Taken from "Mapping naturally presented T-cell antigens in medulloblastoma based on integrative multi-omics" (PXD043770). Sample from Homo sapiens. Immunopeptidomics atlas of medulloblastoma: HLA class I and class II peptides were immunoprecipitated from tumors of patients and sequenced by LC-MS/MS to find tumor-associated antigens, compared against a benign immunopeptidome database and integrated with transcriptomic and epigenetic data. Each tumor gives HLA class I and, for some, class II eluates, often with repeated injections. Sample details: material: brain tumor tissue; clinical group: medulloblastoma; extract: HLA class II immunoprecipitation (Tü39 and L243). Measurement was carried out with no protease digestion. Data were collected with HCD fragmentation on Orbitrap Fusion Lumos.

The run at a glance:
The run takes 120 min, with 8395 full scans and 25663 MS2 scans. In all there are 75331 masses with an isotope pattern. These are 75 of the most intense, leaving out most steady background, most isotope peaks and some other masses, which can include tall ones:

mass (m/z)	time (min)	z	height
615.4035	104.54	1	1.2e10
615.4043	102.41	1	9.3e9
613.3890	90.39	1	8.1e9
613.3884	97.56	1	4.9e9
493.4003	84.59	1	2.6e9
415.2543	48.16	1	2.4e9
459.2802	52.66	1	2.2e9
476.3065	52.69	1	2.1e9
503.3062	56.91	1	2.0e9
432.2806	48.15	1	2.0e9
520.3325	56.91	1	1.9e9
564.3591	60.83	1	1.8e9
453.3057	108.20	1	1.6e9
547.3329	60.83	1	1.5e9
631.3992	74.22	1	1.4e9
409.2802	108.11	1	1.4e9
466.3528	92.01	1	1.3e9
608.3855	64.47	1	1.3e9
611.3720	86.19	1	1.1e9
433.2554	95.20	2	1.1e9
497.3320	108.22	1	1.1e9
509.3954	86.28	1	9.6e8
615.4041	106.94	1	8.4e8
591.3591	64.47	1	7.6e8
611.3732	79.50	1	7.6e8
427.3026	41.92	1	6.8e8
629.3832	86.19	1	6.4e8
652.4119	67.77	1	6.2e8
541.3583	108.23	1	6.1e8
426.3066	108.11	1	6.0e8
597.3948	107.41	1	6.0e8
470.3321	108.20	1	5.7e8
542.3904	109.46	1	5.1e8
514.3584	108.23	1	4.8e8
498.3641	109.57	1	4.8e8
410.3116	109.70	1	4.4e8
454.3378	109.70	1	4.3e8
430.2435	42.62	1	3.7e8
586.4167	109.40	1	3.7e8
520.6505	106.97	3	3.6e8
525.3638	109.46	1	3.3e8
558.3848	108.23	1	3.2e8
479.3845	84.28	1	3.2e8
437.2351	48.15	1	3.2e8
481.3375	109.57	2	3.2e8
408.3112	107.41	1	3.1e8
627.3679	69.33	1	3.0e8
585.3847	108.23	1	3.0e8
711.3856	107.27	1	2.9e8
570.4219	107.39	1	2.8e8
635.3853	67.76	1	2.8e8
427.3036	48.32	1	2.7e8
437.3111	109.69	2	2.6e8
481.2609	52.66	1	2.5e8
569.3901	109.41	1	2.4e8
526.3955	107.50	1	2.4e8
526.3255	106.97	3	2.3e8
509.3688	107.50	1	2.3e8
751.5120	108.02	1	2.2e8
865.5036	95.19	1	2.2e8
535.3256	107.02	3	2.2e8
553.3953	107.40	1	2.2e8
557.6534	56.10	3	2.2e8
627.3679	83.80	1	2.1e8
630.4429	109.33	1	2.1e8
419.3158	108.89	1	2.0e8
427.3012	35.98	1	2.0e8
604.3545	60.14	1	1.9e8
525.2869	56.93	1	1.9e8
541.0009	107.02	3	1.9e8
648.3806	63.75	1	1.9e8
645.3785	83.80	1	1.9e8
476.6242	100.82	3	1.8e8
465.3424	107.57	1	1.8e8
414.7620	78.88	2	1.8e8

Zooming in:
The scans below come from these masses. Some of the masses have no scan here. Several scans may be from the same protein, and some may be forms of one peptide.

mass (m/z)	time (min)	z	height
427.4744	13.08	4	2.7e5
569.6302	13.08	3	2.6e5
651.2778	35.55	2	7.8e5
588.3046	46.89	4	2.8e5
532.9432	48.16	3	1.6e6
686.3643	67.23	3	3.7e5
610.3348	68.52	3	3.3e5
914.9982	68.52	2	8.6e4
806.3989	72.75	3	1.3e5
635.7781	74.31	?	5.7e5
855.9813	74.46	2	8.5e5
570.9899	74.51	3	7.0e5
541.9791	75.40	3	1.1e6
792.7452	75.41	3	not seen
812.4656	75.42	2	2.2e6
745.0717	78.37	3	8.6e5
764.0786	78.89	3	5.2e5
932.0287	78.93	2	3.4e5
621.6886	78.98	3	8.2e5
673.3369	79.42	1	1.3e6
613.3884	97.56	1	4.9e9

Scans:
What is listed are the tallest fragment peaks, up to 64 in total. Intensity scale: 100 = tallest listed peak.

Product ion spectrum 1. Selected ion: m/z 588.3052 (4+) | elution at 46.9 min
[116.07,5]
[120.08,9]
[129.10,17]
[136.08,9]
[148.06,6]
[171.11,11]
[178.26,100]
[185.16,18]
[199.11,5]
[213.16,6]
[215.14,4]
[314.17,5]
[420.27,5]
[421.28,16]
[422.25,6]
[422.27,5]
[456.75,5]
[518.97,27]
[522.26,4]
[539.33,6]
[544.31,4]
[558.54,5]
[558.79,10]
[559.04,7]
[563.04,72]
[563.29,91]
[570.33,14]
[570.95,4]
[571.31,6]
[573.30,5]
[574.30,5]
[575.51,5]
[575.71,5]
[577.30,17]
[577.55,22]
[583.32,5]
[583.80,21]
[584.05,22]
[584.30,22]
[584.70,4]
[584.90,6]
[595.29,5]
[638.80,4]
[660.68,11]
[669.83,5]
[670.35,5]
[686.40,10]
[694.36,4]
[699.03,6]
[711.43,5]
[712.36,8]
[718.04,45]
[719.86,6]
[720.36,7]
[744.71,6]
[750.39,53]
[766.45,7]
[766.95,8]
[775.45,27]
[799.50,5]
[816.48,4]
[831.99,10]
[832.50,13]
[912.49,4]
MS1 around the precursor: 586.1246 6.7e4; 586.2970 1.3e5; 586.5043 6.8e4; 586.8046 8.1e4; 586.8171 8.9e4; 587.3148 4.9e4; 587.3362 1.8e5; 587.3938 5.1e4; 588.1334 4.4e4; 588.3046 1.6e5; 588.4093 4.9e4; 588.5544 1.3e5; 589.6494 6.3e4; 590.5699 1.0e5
Sequences that fit:
#1 TPGDFYDRRTTKPEFLRPGP (99%)
Protein: Girdin (CCDC88A, Q3V6T2)
Annotation: 116.07: y1; 539.33: y5; 686.40: y6; 912.49: y8; 456.75: y8^2; 518.97: y13^3; 660.68: y16^3; 699.03: y17^3; 718.04: y18^3; 750.39: y19^3; 563.04: y19^4; 199.11: b2; 719.86: b12^2; 694.36: b17^3; 171.11: a2; 583.80: precursor-H2O^4; 584.05: precursor-NH3^4; 120.08: Imm-F; 136.08: Imm-Y; 563.29: y19^4 isotope; 584.30: precursor-NH3^4 isotope; 720.36: b12^2 isotope

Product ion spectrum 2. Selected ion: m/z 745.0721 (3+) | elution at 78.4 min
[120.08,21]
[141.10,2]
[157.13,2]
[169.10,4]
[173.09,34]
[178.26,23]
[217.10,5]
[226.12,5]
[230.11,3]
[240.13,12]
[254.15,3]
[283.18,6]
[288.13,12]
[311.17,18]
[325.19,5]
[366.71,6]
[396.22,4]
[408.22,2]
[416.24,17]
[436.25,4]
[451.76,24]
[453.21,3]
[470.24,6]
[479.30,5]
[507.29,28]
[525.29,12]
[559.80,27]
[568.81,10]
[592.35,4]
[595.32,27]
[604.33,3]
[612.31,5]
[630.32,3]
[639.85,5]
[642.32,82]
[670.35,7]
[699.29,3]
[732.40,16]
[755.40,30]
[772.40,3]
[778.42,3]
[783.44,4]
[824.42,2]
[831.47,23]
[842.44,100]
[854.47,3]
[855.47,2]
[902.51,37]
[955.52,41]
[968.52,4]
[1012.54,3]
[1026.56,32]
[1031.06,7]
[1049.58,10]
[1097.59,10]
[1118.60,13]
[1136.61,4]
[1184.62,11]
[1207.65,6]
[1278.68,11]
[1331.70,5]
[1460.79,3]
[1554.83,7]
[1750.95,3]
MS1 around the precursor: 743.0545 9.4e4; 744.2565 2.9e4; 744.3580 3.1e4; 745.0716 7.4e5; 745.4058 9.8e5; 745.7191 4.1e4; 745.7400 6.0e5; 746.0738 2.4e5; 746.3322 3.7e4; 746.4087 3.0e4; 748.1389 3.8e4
Sequences that fit:
#1 APAAPVPQVAFSAALSLPRSEPG (85%)
#2 PAAAPVPQVAFSAALSLPRSEPG (15%)
The peaks leave doubt about the order of one residue pair.
Protein: EMILIN-1 (EMILIN1, Q9Y6C2)
Annotation for the leading candidate: 173.09: y2; 642.32: y6; 755.40: y7; 842.44: y8; 955.52: y9; 1026.56: y10; 1097.59: y11; 1184.62: y12; 1331.70: y13; 169.10: b2; 240.13: b3; 311.17: b4; 408.22: b5; 507.29: b6; 732.40: b8; 831.47: b9; 902.51: b10; 1049.58: b11; 1136.61: b12; 1207.65: b13; 1278.68: b14; 1031.06: b21^2; 824.42: y8-H2O; 1118.60: b12-H2O; 1460.79: b16-H2O; 141.10: a2; 283.18: a4; 479.30: a6; 226.12: internal-PQ; 230.11: internal-SAA; 325.19: internal-VPQ; 396.22: internal-PQVA; 436.25: internal-PAAPV; 470.24: internal-PRSE; 592.35: internal-PVPQVA; 630.32: internal-PQVAFS; 120.08: Imm-F

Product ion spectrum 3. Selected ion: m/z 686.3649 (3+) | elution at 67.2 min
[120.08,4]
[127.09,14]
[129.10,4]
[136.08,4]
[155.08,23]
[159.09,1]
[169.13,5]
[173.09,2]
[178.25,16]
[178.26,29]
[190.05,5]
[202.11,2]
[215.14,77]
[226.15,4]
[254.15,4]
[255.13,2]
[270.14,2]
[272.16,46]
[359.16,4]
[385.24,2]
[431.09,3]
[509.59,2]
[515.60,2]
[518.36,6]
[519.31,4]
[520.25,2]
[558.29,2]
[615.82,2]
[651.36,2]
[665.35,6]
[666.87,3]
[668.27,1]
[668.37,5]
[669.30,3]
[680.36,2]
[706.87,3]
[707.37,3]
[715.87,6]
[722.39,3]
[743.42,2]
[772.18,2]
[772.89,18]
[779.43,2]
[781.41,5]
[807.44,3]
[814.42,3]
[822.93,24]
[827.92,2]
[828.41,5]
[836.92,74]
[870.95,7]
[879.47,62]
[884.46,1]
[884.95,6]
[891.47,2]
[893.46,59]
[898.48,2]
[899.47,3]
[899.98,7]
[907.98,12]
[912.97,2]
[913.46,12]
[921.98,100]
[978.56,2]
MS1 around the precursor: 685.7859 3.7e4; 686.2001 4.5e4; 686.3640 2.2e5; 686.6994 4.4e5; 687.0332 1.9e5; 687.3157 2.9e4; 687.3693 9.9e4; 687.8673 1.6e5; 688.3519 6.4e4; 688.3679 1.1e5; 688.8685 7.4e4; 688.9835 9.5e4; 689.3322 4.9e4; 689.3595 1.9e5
Sequences that fit:
#1 NDEERVLRFAVTNQIGPV (90%)
Protein: Nidogen-2 (NID2, Q14112)
Annotation: 215.14: y2; 272.16: y3; 385.24: y4; 615.82: b10^2; 665.35: b11^2; 715.87: b12^2; 772.89: b13^2; 836.92: b14^2; 893.46: b15^2; 921.98: b16^2; 254.15: y3-H2O; 706.87: b12-H2O^2; 827.92: b14-H2O^2; 828.41: b14-NH3^2; 884.46: b15-H2O^2; 884.95: b15-NH3^2; 912.97: b16-H2O^2; 913.46: b16-NH3^2; 680.36: precursor-H2O^3; 127.09: internal-GP-CO; 155.08: internal-GP; 120.08: Imm-F; 707.37: b12-H2O^2 isotope

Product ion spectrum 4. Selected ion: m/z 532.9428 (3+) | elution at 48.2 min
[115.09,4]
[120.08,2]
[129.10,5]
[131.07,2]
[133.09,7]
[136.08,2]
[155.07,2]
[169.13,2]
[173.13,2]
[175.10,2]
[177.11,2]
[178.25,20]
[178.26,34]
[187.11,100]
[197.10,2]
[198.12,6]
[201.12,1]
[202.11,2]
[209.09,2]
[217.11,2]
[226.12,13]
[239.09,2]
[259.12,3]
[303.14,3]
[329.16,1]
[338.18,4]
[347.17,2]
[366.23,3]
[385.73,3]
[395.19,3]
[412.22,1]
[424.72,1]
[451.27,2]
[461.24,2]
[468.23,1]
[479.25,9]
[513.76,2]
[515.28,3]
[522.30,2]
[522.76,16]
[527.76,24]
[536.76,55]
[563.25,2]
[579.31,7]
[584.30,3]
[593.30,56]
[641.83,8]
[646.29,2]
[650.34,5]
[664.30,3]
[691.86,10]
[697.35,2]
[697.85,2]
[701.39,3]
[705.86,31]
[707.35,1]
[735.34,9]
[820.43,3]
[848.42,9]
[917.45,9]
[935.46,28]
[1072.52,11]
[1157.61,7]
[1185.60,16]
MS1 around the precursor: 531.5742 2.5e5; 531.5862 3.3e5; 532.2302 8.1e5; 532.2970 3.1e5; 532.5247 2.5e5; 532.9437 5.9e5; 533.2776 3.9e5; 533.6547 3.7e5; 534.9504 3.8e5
Sequences that fit:
#1 DGRAYTAISHIPQPA (99%)
Protein: Nidogen-2 (NID2, Q14112)
Annotation: 187.11: y2; 412.22: y4; 329.16: b3; 563.25: b5; 664.30: b6; 735.34: b7; 848.42: b8; 424.72: b8^2; 935.46: b9; 468.23: b9^2; 1072.52: b10; 536.76: b10^2; 1185.60: b11; 593.30: b11^2; 641.83: b12^2; 705.86: b13^2; 395.19: y4-NH3; 646.29: b6-H2O; 917.45: b9-H2O; 527.76: b10-H2O^2; 584.30: b11-H2O^2; 697.35: b13-NH3^2; 707.35: a7; 820.43: a8; 1157.61: a11; 173.13: internal-IS-CO; 198.12: internal-PQ-CO; 201.12: internal-IS; 226.12: internal-PQ; 338.18: internal-ISH; 451.27: internal-ISHI; 136.08: Imm-Y; 697.85: b13-NH3^2 isotope

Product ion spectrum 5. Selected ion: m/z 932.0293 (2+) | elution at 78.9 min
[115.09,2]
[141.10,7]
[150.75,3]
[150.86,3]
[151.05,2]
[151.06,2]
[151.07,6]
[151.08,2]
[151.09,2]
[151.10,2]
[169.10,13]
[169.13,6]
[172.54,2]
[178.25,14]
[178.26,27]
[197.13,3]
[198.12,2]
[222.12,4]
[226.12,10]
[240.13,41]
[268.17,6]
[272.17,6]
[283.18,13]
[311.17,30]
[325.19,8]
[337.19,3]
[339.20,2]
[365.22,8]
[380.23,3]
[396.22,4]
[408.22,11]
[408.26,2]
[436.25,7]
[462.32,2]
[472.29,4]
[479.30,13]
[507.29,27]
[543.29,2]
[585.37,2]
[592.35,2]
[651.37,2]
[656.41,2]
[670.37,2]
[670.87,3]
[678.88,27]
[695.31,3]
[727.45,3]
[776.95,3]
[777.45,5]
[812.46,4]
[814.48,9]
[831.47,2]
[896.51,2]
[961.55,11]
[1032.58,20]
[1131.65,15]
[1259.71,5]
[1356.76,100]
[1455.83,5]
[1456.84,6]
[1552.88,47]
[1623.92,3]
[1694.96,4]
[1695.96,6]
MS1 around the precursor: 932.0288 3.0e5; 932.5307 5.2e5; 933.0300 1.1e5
Compared with scan 2, the neutral mass is about 370.15 Da lighter. Shared peaks include scan 2's b2, b3, b4, b5, b6 and b9. Shifted by that mass: scan 2's y6 to 272.17 (y2 here), y8 to 472.29 (y4 here), y9 to 585.37 (y5 here), y10 to 656.41 (y6 here), y11 to 727.45 (y7 here).
Sequences that fit:
#1 APAAPVPQVAFSAALSLPR (99%)
Protein: EMILIN-1 (EMILIN1, Q9Y6C2)
Annotation: 272.17: y2; 472.29: y4; 585.37: y5; 656.41: y6; 727.45: y7; 814.48: y8; 961.55: y9; 1032.58: y10; 1131.65: y11; 1259.71: y12; 1356.76: y13; 678.88: y13^2; 1455.83: y14; 1552.88: y15; 776.95: y15^2; 1623.92: y16; 812.46: y16^2; 1694.96: y17; 896.51: y18^2; 169.10: b2; 240.13: b3; 311.17: b4; 408.22: b5; 507.29: b6; 831.47: b9; 670.37: y13-NH3^2; 151.08: b2-H2O; 222.12: b3-H2O; 141.10: a2; 283.18: a4; 380.23: a5; 479.30: a6; 169.13: internal-PV-CO; 197.13: internal-PV; 198.12: internal-PQ-CO; 226.12: internal-PQ; 268.17: internal-APV; 325.19: internal-VPQ; 337.19: internal-PAAP; 339.20: internal-AAPV; 365.22: internal-APVP; 396.22: internal-PQVA; 436.25: internal-PAAPV; 543.29: internal-PQVAF; 592.35: internal-PVPQVA; 670.87: y13-NH3^2 isotope; 777.45: y15^2 isotope; 1456.84: y14 isotope; 1695.96: y17 isotope

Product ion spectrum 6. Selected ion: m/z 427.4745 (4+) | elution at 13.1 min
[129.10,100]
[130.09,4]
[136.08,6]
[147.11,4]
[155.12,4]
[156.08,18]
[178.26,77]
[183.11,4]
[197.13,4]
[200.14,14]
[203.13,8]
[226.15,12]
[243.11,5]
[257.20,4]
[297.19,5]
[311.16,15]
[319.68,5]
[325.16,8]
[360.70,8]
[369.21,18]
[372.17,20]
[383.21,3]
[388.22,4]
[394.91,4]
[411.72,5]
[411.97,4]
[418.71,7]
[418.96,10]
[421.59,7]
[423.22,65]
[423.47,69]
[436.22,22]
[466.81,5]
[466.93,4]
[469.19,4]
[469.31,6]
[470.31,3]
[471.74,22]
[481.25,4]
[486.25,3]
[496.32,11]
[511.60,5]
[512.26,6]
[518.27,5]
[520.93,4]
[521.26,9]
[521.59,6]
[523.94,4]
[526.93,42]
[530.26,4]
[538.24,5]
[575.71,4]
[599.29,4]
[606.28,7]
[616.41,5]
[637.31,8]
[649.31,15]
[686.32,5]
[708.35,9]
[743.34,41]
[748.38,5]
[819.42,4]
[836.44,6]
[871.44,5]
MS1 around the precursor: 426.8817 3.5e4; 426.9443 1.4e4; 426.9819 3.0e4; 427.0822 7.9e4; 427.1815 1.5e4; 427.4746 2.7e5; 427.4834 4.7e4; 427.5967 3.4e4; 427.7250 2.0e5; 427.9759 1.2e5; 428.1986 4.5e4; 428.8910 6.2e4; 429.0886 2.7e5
Sequences that fit:
#1 KSRMYVAKGSARESH (99%)
Protein: Thrombospondin-2 (THBS2, P35442)
Annotation: 156.08: y1; 243.11: y2; 599.29: y5; 686.32: y6; 743.34: y7; 372.17: y7^2; 871.44: y8; 436.22: y8^2; 471.74: y9^2; 526.93: y14^3; 383.21: b6^2; 836.44: b7; 486.25: b4-NH3; 649.31: b5-NH3; 325.16: b5-NH3^2; 748.38: b6-NH3; 819.42: b7-NH3; 423.22: precursor-NH3^4; 538.24: internal-SRMY; 136.08: Imm-Y; 423.47: precursor-NH3^4 isotope

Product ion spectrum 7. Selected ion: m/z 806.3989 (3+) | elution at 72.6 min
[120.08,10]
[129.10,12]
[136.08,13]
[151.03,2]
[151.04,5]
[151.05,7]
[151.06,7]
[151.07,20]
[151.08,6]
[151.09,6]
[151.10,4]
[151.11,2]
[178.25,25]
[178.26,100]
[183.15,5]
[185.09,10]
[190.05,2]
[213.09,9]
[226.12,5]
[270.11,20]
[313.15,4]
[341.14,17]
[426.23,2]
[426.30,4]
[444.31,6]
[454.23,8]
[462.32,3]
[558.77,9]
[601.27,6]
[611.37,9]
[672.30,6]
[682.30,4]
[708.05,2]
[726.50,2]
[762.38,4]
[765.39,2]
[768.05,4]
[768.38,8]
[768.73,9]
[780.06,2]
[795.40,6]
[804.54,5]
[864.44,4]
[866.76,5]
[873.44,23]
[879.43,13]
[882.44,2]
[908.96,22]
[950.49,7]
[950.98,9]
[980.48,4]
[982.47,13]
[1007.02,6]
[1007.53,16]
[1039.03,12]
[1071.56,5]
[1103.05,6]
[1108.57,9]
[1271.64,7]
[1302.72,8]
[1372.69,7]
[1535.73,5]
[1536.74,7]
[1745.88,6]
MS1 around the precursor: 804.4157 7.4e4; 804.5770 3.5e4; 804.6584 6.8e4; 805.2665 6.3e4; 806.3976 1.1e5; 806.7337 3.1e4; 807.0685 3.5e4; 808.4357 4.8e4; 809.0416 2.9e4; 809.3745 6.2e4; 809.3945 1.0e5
Sequences that fit:
#1 DPGALM[Oxidation]APIYTYTKNFRLSQD (99%)
Protein: 72 kDa type IV collagenase (MMP2, P08253)
Annotation: 765.39: y6; 879.43: y7; 1007.53: y8; 1108.57: y9; 1271.64: y10; 1372.69: y11; 1535.73: y12; 768.38: y12^2; 1745.88: y14; 873.44: y14^2; 908.96: y15^2; 982.47: y16^2; 1039.03: y17^2; 1103.05: y19^2; 768.05: y20^3; 213.09: b2; 270.11: b3; 341.14: b4; 454.23: b5; 601.27: b6; 672.30: b7; 882.44: b9; 950.49: y16-CH4SO^2; 1007.02: y17-CH4SO^2; 185.09: a2; 313.15: a4; 426.23: a5; 226.12: internal-PGA; 120.08: Imm-F; 136.08: Imm-Y; 950.98: y16-CH4SO^2 isotope; 1536.74: y12 isotope

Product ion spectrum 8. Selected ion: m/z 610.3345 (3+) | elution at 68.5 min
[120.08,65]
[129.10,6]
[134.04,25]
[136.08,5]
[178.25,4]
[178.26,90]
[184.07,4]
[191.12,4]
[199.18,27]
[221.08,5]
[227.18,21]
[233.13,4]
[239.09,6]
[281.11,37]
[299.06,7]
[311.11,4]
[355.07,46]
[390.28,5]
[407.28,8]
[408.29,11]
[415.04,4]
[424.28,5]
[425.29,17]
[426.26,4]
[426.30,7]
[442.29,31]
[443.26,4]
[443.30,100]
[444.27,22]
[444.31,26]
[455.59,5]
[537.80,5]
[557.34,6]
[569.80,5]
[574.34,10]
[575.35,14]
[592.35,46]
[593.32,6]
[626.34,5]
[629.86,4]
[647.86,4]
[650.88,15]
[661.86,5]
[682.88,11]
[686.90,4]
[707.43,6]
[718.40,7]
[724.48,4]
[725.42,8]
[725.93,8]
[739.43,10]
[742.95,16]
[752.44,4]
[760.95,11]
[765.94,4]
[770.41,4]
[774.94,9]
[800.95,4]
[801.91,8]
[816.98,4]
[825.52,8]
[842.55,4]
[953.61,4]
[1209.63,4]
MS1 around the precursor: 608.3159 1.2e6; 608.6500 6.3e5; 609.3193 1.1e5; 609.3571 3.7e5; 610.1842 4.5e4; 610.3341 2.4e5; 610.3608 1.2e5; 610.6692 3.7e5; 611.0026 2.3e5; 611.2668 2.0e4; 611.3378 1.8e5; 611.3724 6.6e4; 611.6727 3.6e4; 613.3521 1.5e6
Sequences that fit:
#1 LLILRDTKTYM[Oxidation]LAFD (99%)
Protein: Alpha-1-acid glycoprotein 1 (ORM1, P02763)
Annotation: 134.04: y1; 281.11: y2; 801.91: y13^2; 227.18: b2; 724.48: b6; 825.52: b7; 953.61: b8; 682.88: b11^2; 739.43: b12^2; 774.94: b13^2; 765.94: b13-H2O^2; 199.18: a2; 120.08: Imm-F; 136.08: Imm-Y

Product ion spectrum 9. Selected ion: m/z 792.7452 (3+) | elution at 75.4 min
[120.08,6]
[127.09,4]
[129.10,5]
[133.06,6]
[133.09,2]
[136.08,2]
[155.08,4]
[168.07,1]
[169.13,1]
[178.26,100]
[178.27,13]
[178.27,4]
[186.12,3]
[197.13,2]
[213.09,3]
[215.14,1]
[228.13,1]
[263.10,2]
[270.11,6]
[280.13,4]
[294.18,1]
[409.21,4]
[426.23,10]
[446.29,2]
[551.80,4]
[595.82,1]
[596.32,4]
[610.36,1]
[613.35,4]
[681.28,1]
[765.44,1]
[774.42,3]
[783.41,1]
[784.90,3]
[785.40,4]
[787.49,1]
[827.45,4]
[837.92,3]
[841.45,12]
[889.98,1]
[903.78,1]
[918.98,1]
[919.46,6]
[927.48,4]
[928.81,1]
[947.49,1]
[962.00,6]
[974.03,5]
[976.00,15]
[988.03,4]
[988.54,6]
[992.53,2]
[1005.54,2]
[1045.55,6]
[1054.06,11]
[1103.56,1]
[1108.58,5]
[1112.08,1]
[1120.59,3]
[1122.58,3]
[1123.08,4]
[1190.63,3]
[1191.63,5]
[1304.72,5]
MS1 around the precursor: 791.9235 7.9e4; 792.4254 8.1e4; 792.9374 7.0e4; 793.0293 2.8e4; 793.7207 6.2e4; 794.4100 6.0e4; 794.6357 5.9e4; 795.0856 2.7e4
Sequences that fit:
#1 GPDPGVPAYRFVRFDYIPPVN (90%)
Protein: Thrombospondin-2 (THBS2, P35442)
Annotation: 133.06: y1; 426.23: y4; 1120.59: y9; 927.48: y15^2; 1005.54: y17^2; 1054.06: y18^2; 155.08: b2; 270.11: b3; 837.92: b15^2; 919.46: b16^2; 976.00: b17^2; 1122.58: b20^2; 409.21: y4-NH3; 1103.56: y9-NH3; 551.80: y9-H2O^2; 918.98: y15-NH3^2; 1045.55: y18-NH3^2; 127.09: a2; 294.18: internal-PPV; 120.08: Imm-F; 136.08: Imm-Y; 1123.08: b20^2 isotope

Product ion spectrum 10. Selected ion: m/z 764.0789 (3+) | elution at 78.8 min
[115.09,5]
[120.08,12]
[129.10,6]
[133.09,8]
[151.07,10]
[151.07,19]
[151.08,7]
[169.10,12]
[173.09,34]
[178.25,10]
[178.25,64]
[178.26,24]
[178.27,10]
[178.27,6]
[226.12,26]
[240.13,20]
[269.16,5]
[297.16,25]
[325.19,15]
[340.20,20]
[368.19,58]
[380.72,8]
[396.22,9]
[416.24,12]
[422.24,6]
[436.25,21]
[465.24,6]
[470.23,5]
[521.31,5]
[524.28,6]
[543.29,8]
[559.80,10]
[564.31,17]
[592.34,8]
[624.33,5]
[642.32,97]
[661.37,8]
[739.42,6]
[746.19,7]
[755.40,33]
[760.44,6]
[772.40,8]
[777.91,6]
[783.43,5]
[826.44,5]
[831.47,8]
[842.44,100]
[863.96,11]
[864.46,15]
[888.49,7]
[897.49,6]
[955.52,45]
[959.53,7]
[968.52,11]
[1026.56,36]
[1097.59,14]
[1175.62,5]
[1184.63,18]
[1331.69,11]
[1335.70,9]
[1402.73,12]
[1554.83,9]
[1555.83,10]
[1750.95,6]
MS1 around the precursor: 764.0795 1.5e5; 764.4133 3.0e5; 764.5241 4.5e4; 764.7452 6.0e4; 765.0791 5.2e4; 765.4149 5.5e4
Compared with scan 2, the neutral mass is about 57.02 Da heavier. Recurring here: that scan's y6, y7, y8, y9, y10, y11, y12 and y13. Moved by the same mass: scan 2's b2 to 226.12 (b3 here), b3 to 297.16 (b4 here), b4 to 368.19 (b5 here), b5 to 465.24 (b6 here), b6 to 564.31 (b7 here).
Sequences that fit:
#1 GAPAAPVPQVAFSAALSLPRSEPG (99%)
Protein: EMILIN-1 (EMILIN1, Q9Y6C2)
Annotation: 173.09: y2; 642.32: y6; 755.40: y7; 842.44: y8; 955.52: y9; 1026.56: y10; 1097.59: y11; 1184.63: y12; 1331.69: y13; 1402.73: y14; 863.96: y17^2; 226.12: b3; 297.16: b4; 368.19: b5; 465.24: b6; 564.31: b7; 661.37: b8; 888.49: b10; 959.53: b11; 1335.70: b15; 772.40: b9-NH3; 1175.62: b13-H2O; 269.16: a4; 340.20: a5; 169.10: internal-AP; 240.13: internal-APA; 325.19: internal-VPQ; 396.22: internal-PQVA; 422.24: internal-PVPQ; 436.25: internal-PAAPV; 470.23: internal-PRSE; 521.31: internal-PVPQV; 543.29: internal-PQVAF; 592.34: internal-PVPQVA; 120.08: Imm-F; 864.46: y17^2 isotope

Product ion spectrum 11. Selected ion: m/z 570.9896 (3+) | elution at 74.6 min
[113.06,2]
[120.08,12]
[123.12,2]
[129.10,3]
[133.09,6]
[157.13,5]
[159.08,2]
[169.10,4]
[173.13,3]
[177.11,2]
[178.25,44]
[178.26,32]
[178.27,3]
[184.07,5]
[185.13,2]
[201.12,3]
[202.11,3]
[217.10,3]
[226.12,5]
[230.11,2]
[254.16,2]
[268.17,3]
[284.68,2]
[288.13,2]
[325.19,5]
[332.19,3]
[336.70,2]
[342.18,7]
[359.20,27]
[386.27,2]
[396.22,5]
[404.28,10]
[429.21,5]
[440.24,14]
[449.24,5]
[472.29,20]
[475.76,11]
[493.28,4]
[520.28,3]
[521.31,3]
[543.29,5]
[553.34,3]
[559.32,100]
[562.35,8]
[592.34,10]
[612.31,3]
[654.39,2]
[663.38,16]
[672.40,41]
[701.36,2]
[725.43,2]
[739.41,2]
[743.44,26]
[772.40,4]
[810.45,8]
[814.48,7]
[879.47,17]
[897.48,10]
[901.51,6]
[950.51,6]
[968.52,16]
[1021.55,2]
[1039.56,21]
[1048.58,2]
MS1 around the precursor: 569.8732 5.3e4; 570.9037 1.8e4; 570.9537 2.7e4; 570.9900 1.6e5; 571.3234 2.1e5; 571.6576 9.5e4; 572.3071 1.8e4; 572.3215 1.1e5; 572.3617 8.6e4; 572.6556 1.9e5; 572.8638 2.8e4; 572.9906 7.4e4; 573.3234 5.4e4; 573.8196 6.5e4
Sequences that fit:
#1 APVPQVAFSAALSLPRS (99%)
Protein: EMILIN-1 (EMILIN1, Q9Y6C2)
Annotation: 359.20: y3; 472.29: y4; 559.32: y5; 672.40: y6; 336.70: y6^2; 743.44: y7; 814.48: y8; 901.51: y9; 1048.58: y10; 169.10: b2; 268.17: b3; 493.28: b5; 592.34: b6; 663.38: b7; 810.45: b8; 897.48: b9; 968.52: b10; 1039.56: b11; 342.18: y3-NH3; 654.39: y6-H2O; 725.43: y7-H2O; 879.47: b9-H2O; 950.51: b10-H2O; 1021.55: b11-H2O; 157.13: internal-AL-CO; 159.08: internal-SA; 173.13: internal-LS-CO; 185.13: internal-AL; 201.12: internal-LS; 226.12: internal-PQ; 230.11: internal-SAA; 254.16: internal-PR; 325.19: internal-VPQ; 396.22: internal-PQVA; 521.31: internal-PVPQV; 543.29: internal-PQVAF; 120.08: Imm-F

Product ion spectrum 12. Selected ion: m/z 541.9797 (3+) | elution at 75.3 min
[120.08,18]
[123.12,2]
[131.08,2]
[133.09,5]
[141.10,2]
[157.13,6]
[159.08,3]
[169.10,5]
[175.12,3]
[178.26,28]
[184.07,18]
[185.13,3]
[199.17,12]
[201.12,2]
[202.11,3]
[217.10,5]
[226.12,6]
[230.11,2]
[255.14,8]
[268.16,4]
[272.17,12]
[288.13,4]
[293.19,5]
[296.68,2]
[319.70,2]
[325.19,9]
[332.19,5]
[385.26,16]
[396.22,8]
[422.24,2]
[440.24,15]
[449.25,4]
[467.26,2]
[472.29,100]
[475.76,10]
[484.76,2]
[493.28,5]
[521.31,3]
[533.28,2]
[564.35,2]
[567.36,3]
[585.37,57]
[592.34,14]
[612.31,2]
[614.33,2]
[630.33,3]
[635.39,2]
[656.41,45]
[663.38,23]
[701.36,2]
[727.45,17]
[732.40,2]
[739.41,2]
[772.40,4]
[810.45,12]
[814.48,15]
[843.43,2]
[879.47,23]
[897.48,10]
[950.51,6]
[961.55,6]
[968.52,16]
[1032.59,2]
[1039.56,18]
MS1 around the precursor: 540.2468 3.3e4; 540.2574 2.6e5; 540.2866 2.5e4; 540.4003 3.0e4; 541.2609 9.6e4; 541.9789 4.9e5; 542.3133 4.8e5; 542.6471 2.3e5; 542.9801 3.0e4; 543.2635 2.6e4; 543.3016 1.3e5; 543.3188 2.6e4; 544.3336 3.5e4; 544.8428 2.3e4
Compared with scan 11, the neutral mass is about 87.03 Da lighter. The peaks in common include that scan's b3, b5, b6, b7, b8, b9, b10 and b11. Moved by the same mass, divided by the ion's charge: that scan's y3 to 272.17 (y2 here), y4 to 385.26 (y3 here), y5 to 472.29 (y4 here), y6 to 585.37 (y5 here), y6^2 to 293.19 (y5^2 here).
Sequences that fit:
#1 APVPQVAFSAALSLPR (98%)
Protein: EMILIN-1 (EMILIN1, Q9Y6C2)
Annotation: 175.12: y1; 272.17: y2; 385.26: y3; 472.29: y4; 585.37: y5; 293.19: y5^2; 656.41: y6; 727.45: y7; 814.48: y8; 961.55: y9; 1032.59: y10; 169.10: b2; 268.16: b3; 493.28: b5; 592.34: b6; 663.38: b7; 810.45: b8; 897.48: b9; 968.52: b10; 1039.56: b11; 255.14: y2-NH3; 567.36: y5-H2O; 319.70: y6-H2O^2; 879.47: b9-H2O; 950.51: b10-H2O; 141.10: a2; 564.35: a6; 635.39: a7; 131.08: internal-SA-CO; 157.13: internal-AL-CO; 159.08: internal-SA; 185.13: internal-AL; 201.12: internal-LS; 226.12: internal-PQ; 230.11: internal-SAA; 325.19: internal-VPQ; 396.22: internal-PQVA; 422.24: internal-PVPQ; 521.31: internal-PVPQV; 630.33: internal-PQVAFS; 120.08: Imm-F

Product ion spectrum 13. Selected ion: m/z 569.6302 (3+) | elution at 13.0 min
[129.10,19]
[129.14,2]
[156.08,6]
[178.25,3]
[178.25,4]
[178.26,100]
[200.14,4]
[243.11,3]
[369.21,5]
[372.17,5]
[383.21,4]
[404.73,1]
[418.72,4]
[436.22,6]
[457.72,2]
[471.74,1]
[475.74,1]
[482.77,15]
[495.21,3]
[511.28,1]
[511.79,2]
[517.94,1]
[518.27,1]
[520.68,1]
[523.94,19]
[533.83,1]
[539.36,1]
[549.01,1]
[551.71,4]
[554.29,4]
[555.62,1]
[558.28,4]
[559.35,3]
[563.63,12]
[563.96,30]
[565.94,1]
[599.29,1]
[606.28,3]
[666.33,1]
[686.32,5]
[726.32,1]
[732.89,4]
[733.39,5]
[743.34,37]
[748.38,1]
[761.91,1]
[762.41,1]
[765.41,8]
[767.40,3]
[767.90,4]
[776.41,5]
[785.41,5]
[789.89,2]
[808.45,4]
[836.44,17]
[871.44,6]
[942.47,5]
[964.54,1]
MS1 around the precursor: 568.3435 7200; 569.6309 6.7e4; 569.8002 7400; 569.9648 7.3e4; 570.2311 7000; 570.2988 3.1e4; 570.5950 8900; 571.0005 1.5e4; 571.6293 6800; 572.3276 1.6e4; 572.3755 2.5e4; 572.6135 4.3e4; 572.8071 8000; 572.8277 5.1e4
The same neutral mass as scan 6, in a different charge state and at about the same time. Shared peaks include that scan's y2, y5, y6, y7, y7^2, y8, y8^2 and y9^2.
Sequences that fit:
#1 KSRMYVAKGSARESH (99%)
Protein: Thrombospondin-2 (THBS2, P35442)
Annotation: 156.08: y1; 243.11: y2; 599.29: y5; 686.32: y6; 743.34: y7; 372.17: y7^2; 871.44: y8; 436.22: y8^2; 942.47: y9; 471.74: y9^2; 789.89: y14^2; 666.33: b5; 765.41: b6; 383.21: b6^2; 836.44: b7; 418.72: b7^2; 964.54: b8; 482.77: b8^2; 511.28: b9^2; 732.89: b13^2; 776.41: b14^2; 748.38: b6-NH3; 767.40: b14-H2O^2; 808.45: a7; 563.63: precursor-H2O^3; 563.96: precursor-NH3^3; 200.14: internal-AK; 733.39: b13^2 isotope; 767.90: b14-H2O^2 isotope

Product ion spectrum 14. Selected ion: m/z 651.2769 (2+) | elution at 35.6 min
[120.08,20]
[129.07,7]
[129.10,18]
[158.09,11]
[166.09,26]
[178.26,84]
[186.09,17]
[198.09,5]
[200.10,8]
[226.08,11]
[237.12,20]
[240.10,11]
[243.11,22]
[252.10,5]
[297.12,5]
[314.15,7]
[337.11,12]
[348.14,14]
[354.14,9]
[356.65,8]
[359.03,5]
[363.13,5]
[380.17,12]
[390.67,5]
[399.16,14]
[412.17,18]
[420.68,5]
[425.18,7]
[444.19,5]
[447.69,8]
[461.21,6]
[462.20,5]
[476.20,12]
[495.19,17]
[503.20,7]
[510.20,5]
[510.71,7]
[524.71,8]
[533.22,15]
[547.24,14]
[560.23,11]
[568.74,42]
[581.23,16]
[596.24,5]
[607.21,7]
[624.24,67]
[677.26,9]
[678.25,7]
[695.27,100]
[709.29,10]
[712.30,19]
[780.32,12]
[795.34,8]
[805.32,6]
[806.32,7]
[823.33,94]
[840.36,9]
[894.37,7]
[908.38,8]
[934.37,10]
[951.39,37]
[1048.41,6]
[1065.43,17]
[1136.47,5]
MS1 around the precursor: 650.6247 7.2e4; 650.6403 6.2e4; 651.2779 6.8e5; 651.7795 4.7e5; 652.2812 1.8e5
Sequences that fit:
#1 DAATCFVDAGNAF (90%)
Protein: Alpha-soluble NSF attachment protein (NAPA, P54920)
Annotation: 166.09: y1; 237.12: y2; 823.33: b8; 894.37: b9; 951.39: b10; 1065.43: b11; 1136.47: b12; 462.20: y5-NH3; 240.10: b3-H2O; 805.32: b8-H2O; 1048.41: b11-NH3; 795.34: a8; 243.11: internal-AGN; 314.15: internal-AGNA; 120.08: Imm-F

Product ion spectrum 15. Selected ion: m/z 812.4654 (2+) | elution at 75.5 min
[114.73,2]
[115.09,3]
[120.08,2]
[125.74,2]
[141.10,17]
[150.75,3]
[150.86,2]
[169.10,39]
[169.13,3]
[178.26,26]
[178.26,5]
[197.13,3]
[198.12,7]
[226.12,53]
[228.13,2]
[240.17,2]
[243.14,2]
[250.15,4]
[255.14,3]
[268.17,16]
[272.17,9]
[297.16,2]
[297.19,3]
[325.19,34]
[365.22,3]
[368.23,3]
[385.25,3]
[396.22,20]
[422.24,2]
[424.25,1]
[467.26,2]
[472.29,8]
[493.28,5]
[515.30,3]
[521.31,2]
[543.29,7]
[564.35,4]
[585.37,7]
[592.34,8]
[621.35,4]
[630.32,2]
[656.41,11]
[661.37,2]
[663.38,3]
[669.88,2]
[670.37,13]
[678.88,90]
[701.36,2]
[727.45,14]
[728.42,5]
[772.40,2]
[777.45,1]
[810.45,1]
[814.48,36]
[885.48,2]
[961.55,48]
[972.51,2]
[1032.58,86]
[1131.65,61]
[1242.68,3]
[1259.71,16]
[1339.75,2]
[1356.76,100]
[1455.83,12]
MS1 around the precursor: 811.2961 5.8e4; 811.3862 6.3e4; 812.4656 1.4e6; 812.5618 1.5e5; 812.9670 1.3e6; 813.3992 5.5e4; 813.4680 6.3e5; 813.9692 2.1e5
The same neutral mass as scan 12, in a different charge state and at about the same time. The peaks in common include scan 12's y3, y4, y5, y6, y7, y8, y9 and y10.
Sequences that fit:
#1 APVPQVAFSAALSLPR (99%)
Protein: EMILIN-1 (EMILIN1, Q9Y6C2)
Annotation: 272.17: y2; 385.25: y3; 472.29: y4; 585.37: y5; 656.41: y6; 727.45: y7; 814.48: y8; 961.55: y9; 1032.58: y10; 1131.65: y11; 1259.71: y12; 1356.76: y13; 678.88: y13^2; 1455.83: y14; 728.42: y14^2; 169.10: b2; 268.17: b3; 365.22: b4; 493.28: b5; 592.34: b6; 663.38: b7; 810.45: b8; 255.14: y2-NH3; 368.23: y3-NH3; 1242.68: y12-NH3; 621.35: y12-H2O^2; 1339.75: y13-NH3; 669.88: y13-H2O^2; 670.37: y13-NH3^2; 250.15: b3-H2O; 141.10: a2; 240.17: a3; 564.35: a6; 169.13: internal-PV-CO; 197.13: internal-PV; 198.12: internal-PQ-CO; 226.12: internal-PQ; 228.13: internal-QV; 325.19: internal-VPQ; 396.22: internal-PQVA; 422.24: internal-PVPQ; 424.25: internal-VPQV; 521.31: internal-PVPQV; 543.29: internal-PQVAF; 630.32: internal-PQVAFS; 120.08: Imm-F

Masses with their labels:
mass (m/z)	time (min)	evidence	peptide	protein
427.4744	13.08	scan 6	KSRMYVAKGSARESH	THBS2
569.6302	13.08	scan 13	KSRMYVAKGSARESH	THBS2
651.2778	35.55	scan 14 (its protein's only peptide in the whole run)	DAATCFVDAGNAF	NAPA (rests on one peptide)
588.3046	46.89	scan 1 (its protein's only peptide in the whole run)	TPGDFYDRRTTKPEFLRPGP	CCDC88A (rests on one peptide)
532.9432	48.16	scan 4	DGRAYTAISHIPQPA	NID2
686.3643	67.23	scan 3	NDEERVLRFAVTNQIGPV	NID2
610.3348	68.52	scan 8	LLILRDTKTYM[Oxidation]LAFD	ORM1
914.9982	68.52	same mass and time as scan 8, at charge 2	LLILRDTKTYM[Oxidation]LAFD	ORM1
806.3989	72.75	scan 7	DPGALM[Oxidation]APIYTYTKNFRLSQD	MMP2
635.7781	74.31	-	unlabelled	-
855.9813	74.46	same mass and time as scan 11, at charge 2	APVPQVAFSAALSLPRS	EMILIN1
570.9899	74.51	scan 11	APVPQVAFSAALSLPRS	EMILIN1
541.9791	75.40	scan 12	APVPQVAFSAALSLPR	EMILIN1
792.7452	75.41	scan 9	GPDPGVPAYRFVRFDYIPPVN	THBS2
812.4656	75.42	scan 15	APVPQVAFSAALSLPR	EMILIN1
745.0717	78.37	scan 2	APAAPVPQVAFSAALSLPRSEPG	EMILIN1
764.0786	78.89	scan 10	GAPAAPVPQVAFSAALSLPRSEPG	EMILIN1
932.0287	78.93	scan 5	APAAPVPQVAFSAALSLPR	EMILIN1
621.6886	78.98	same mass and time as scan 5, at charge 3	APAAPVPQVAFSAALSLPR	EMILIN1
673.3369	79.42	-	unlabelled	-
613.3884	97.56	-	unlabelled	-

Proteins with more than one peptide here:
- Scans 2, 5, 10, 11, 12 and 15: 5 peptides of EMILIN-1 (EMILIN1, Q9Y6C2). These scans cover residues 862-885 of its 1016 residues.
- Scans 3 and 4: 2 peptides of Nidogen-2 (NID2, Q14112). These scans cover residues 562-576 and 734-751 of its 1375 residues.
- Scans 6, 9 and 13: 2 peptides of Thrombospondin-2 (THBS2, P35442). These scans cover residues 47-67 and 187-201 of its 1172 residues.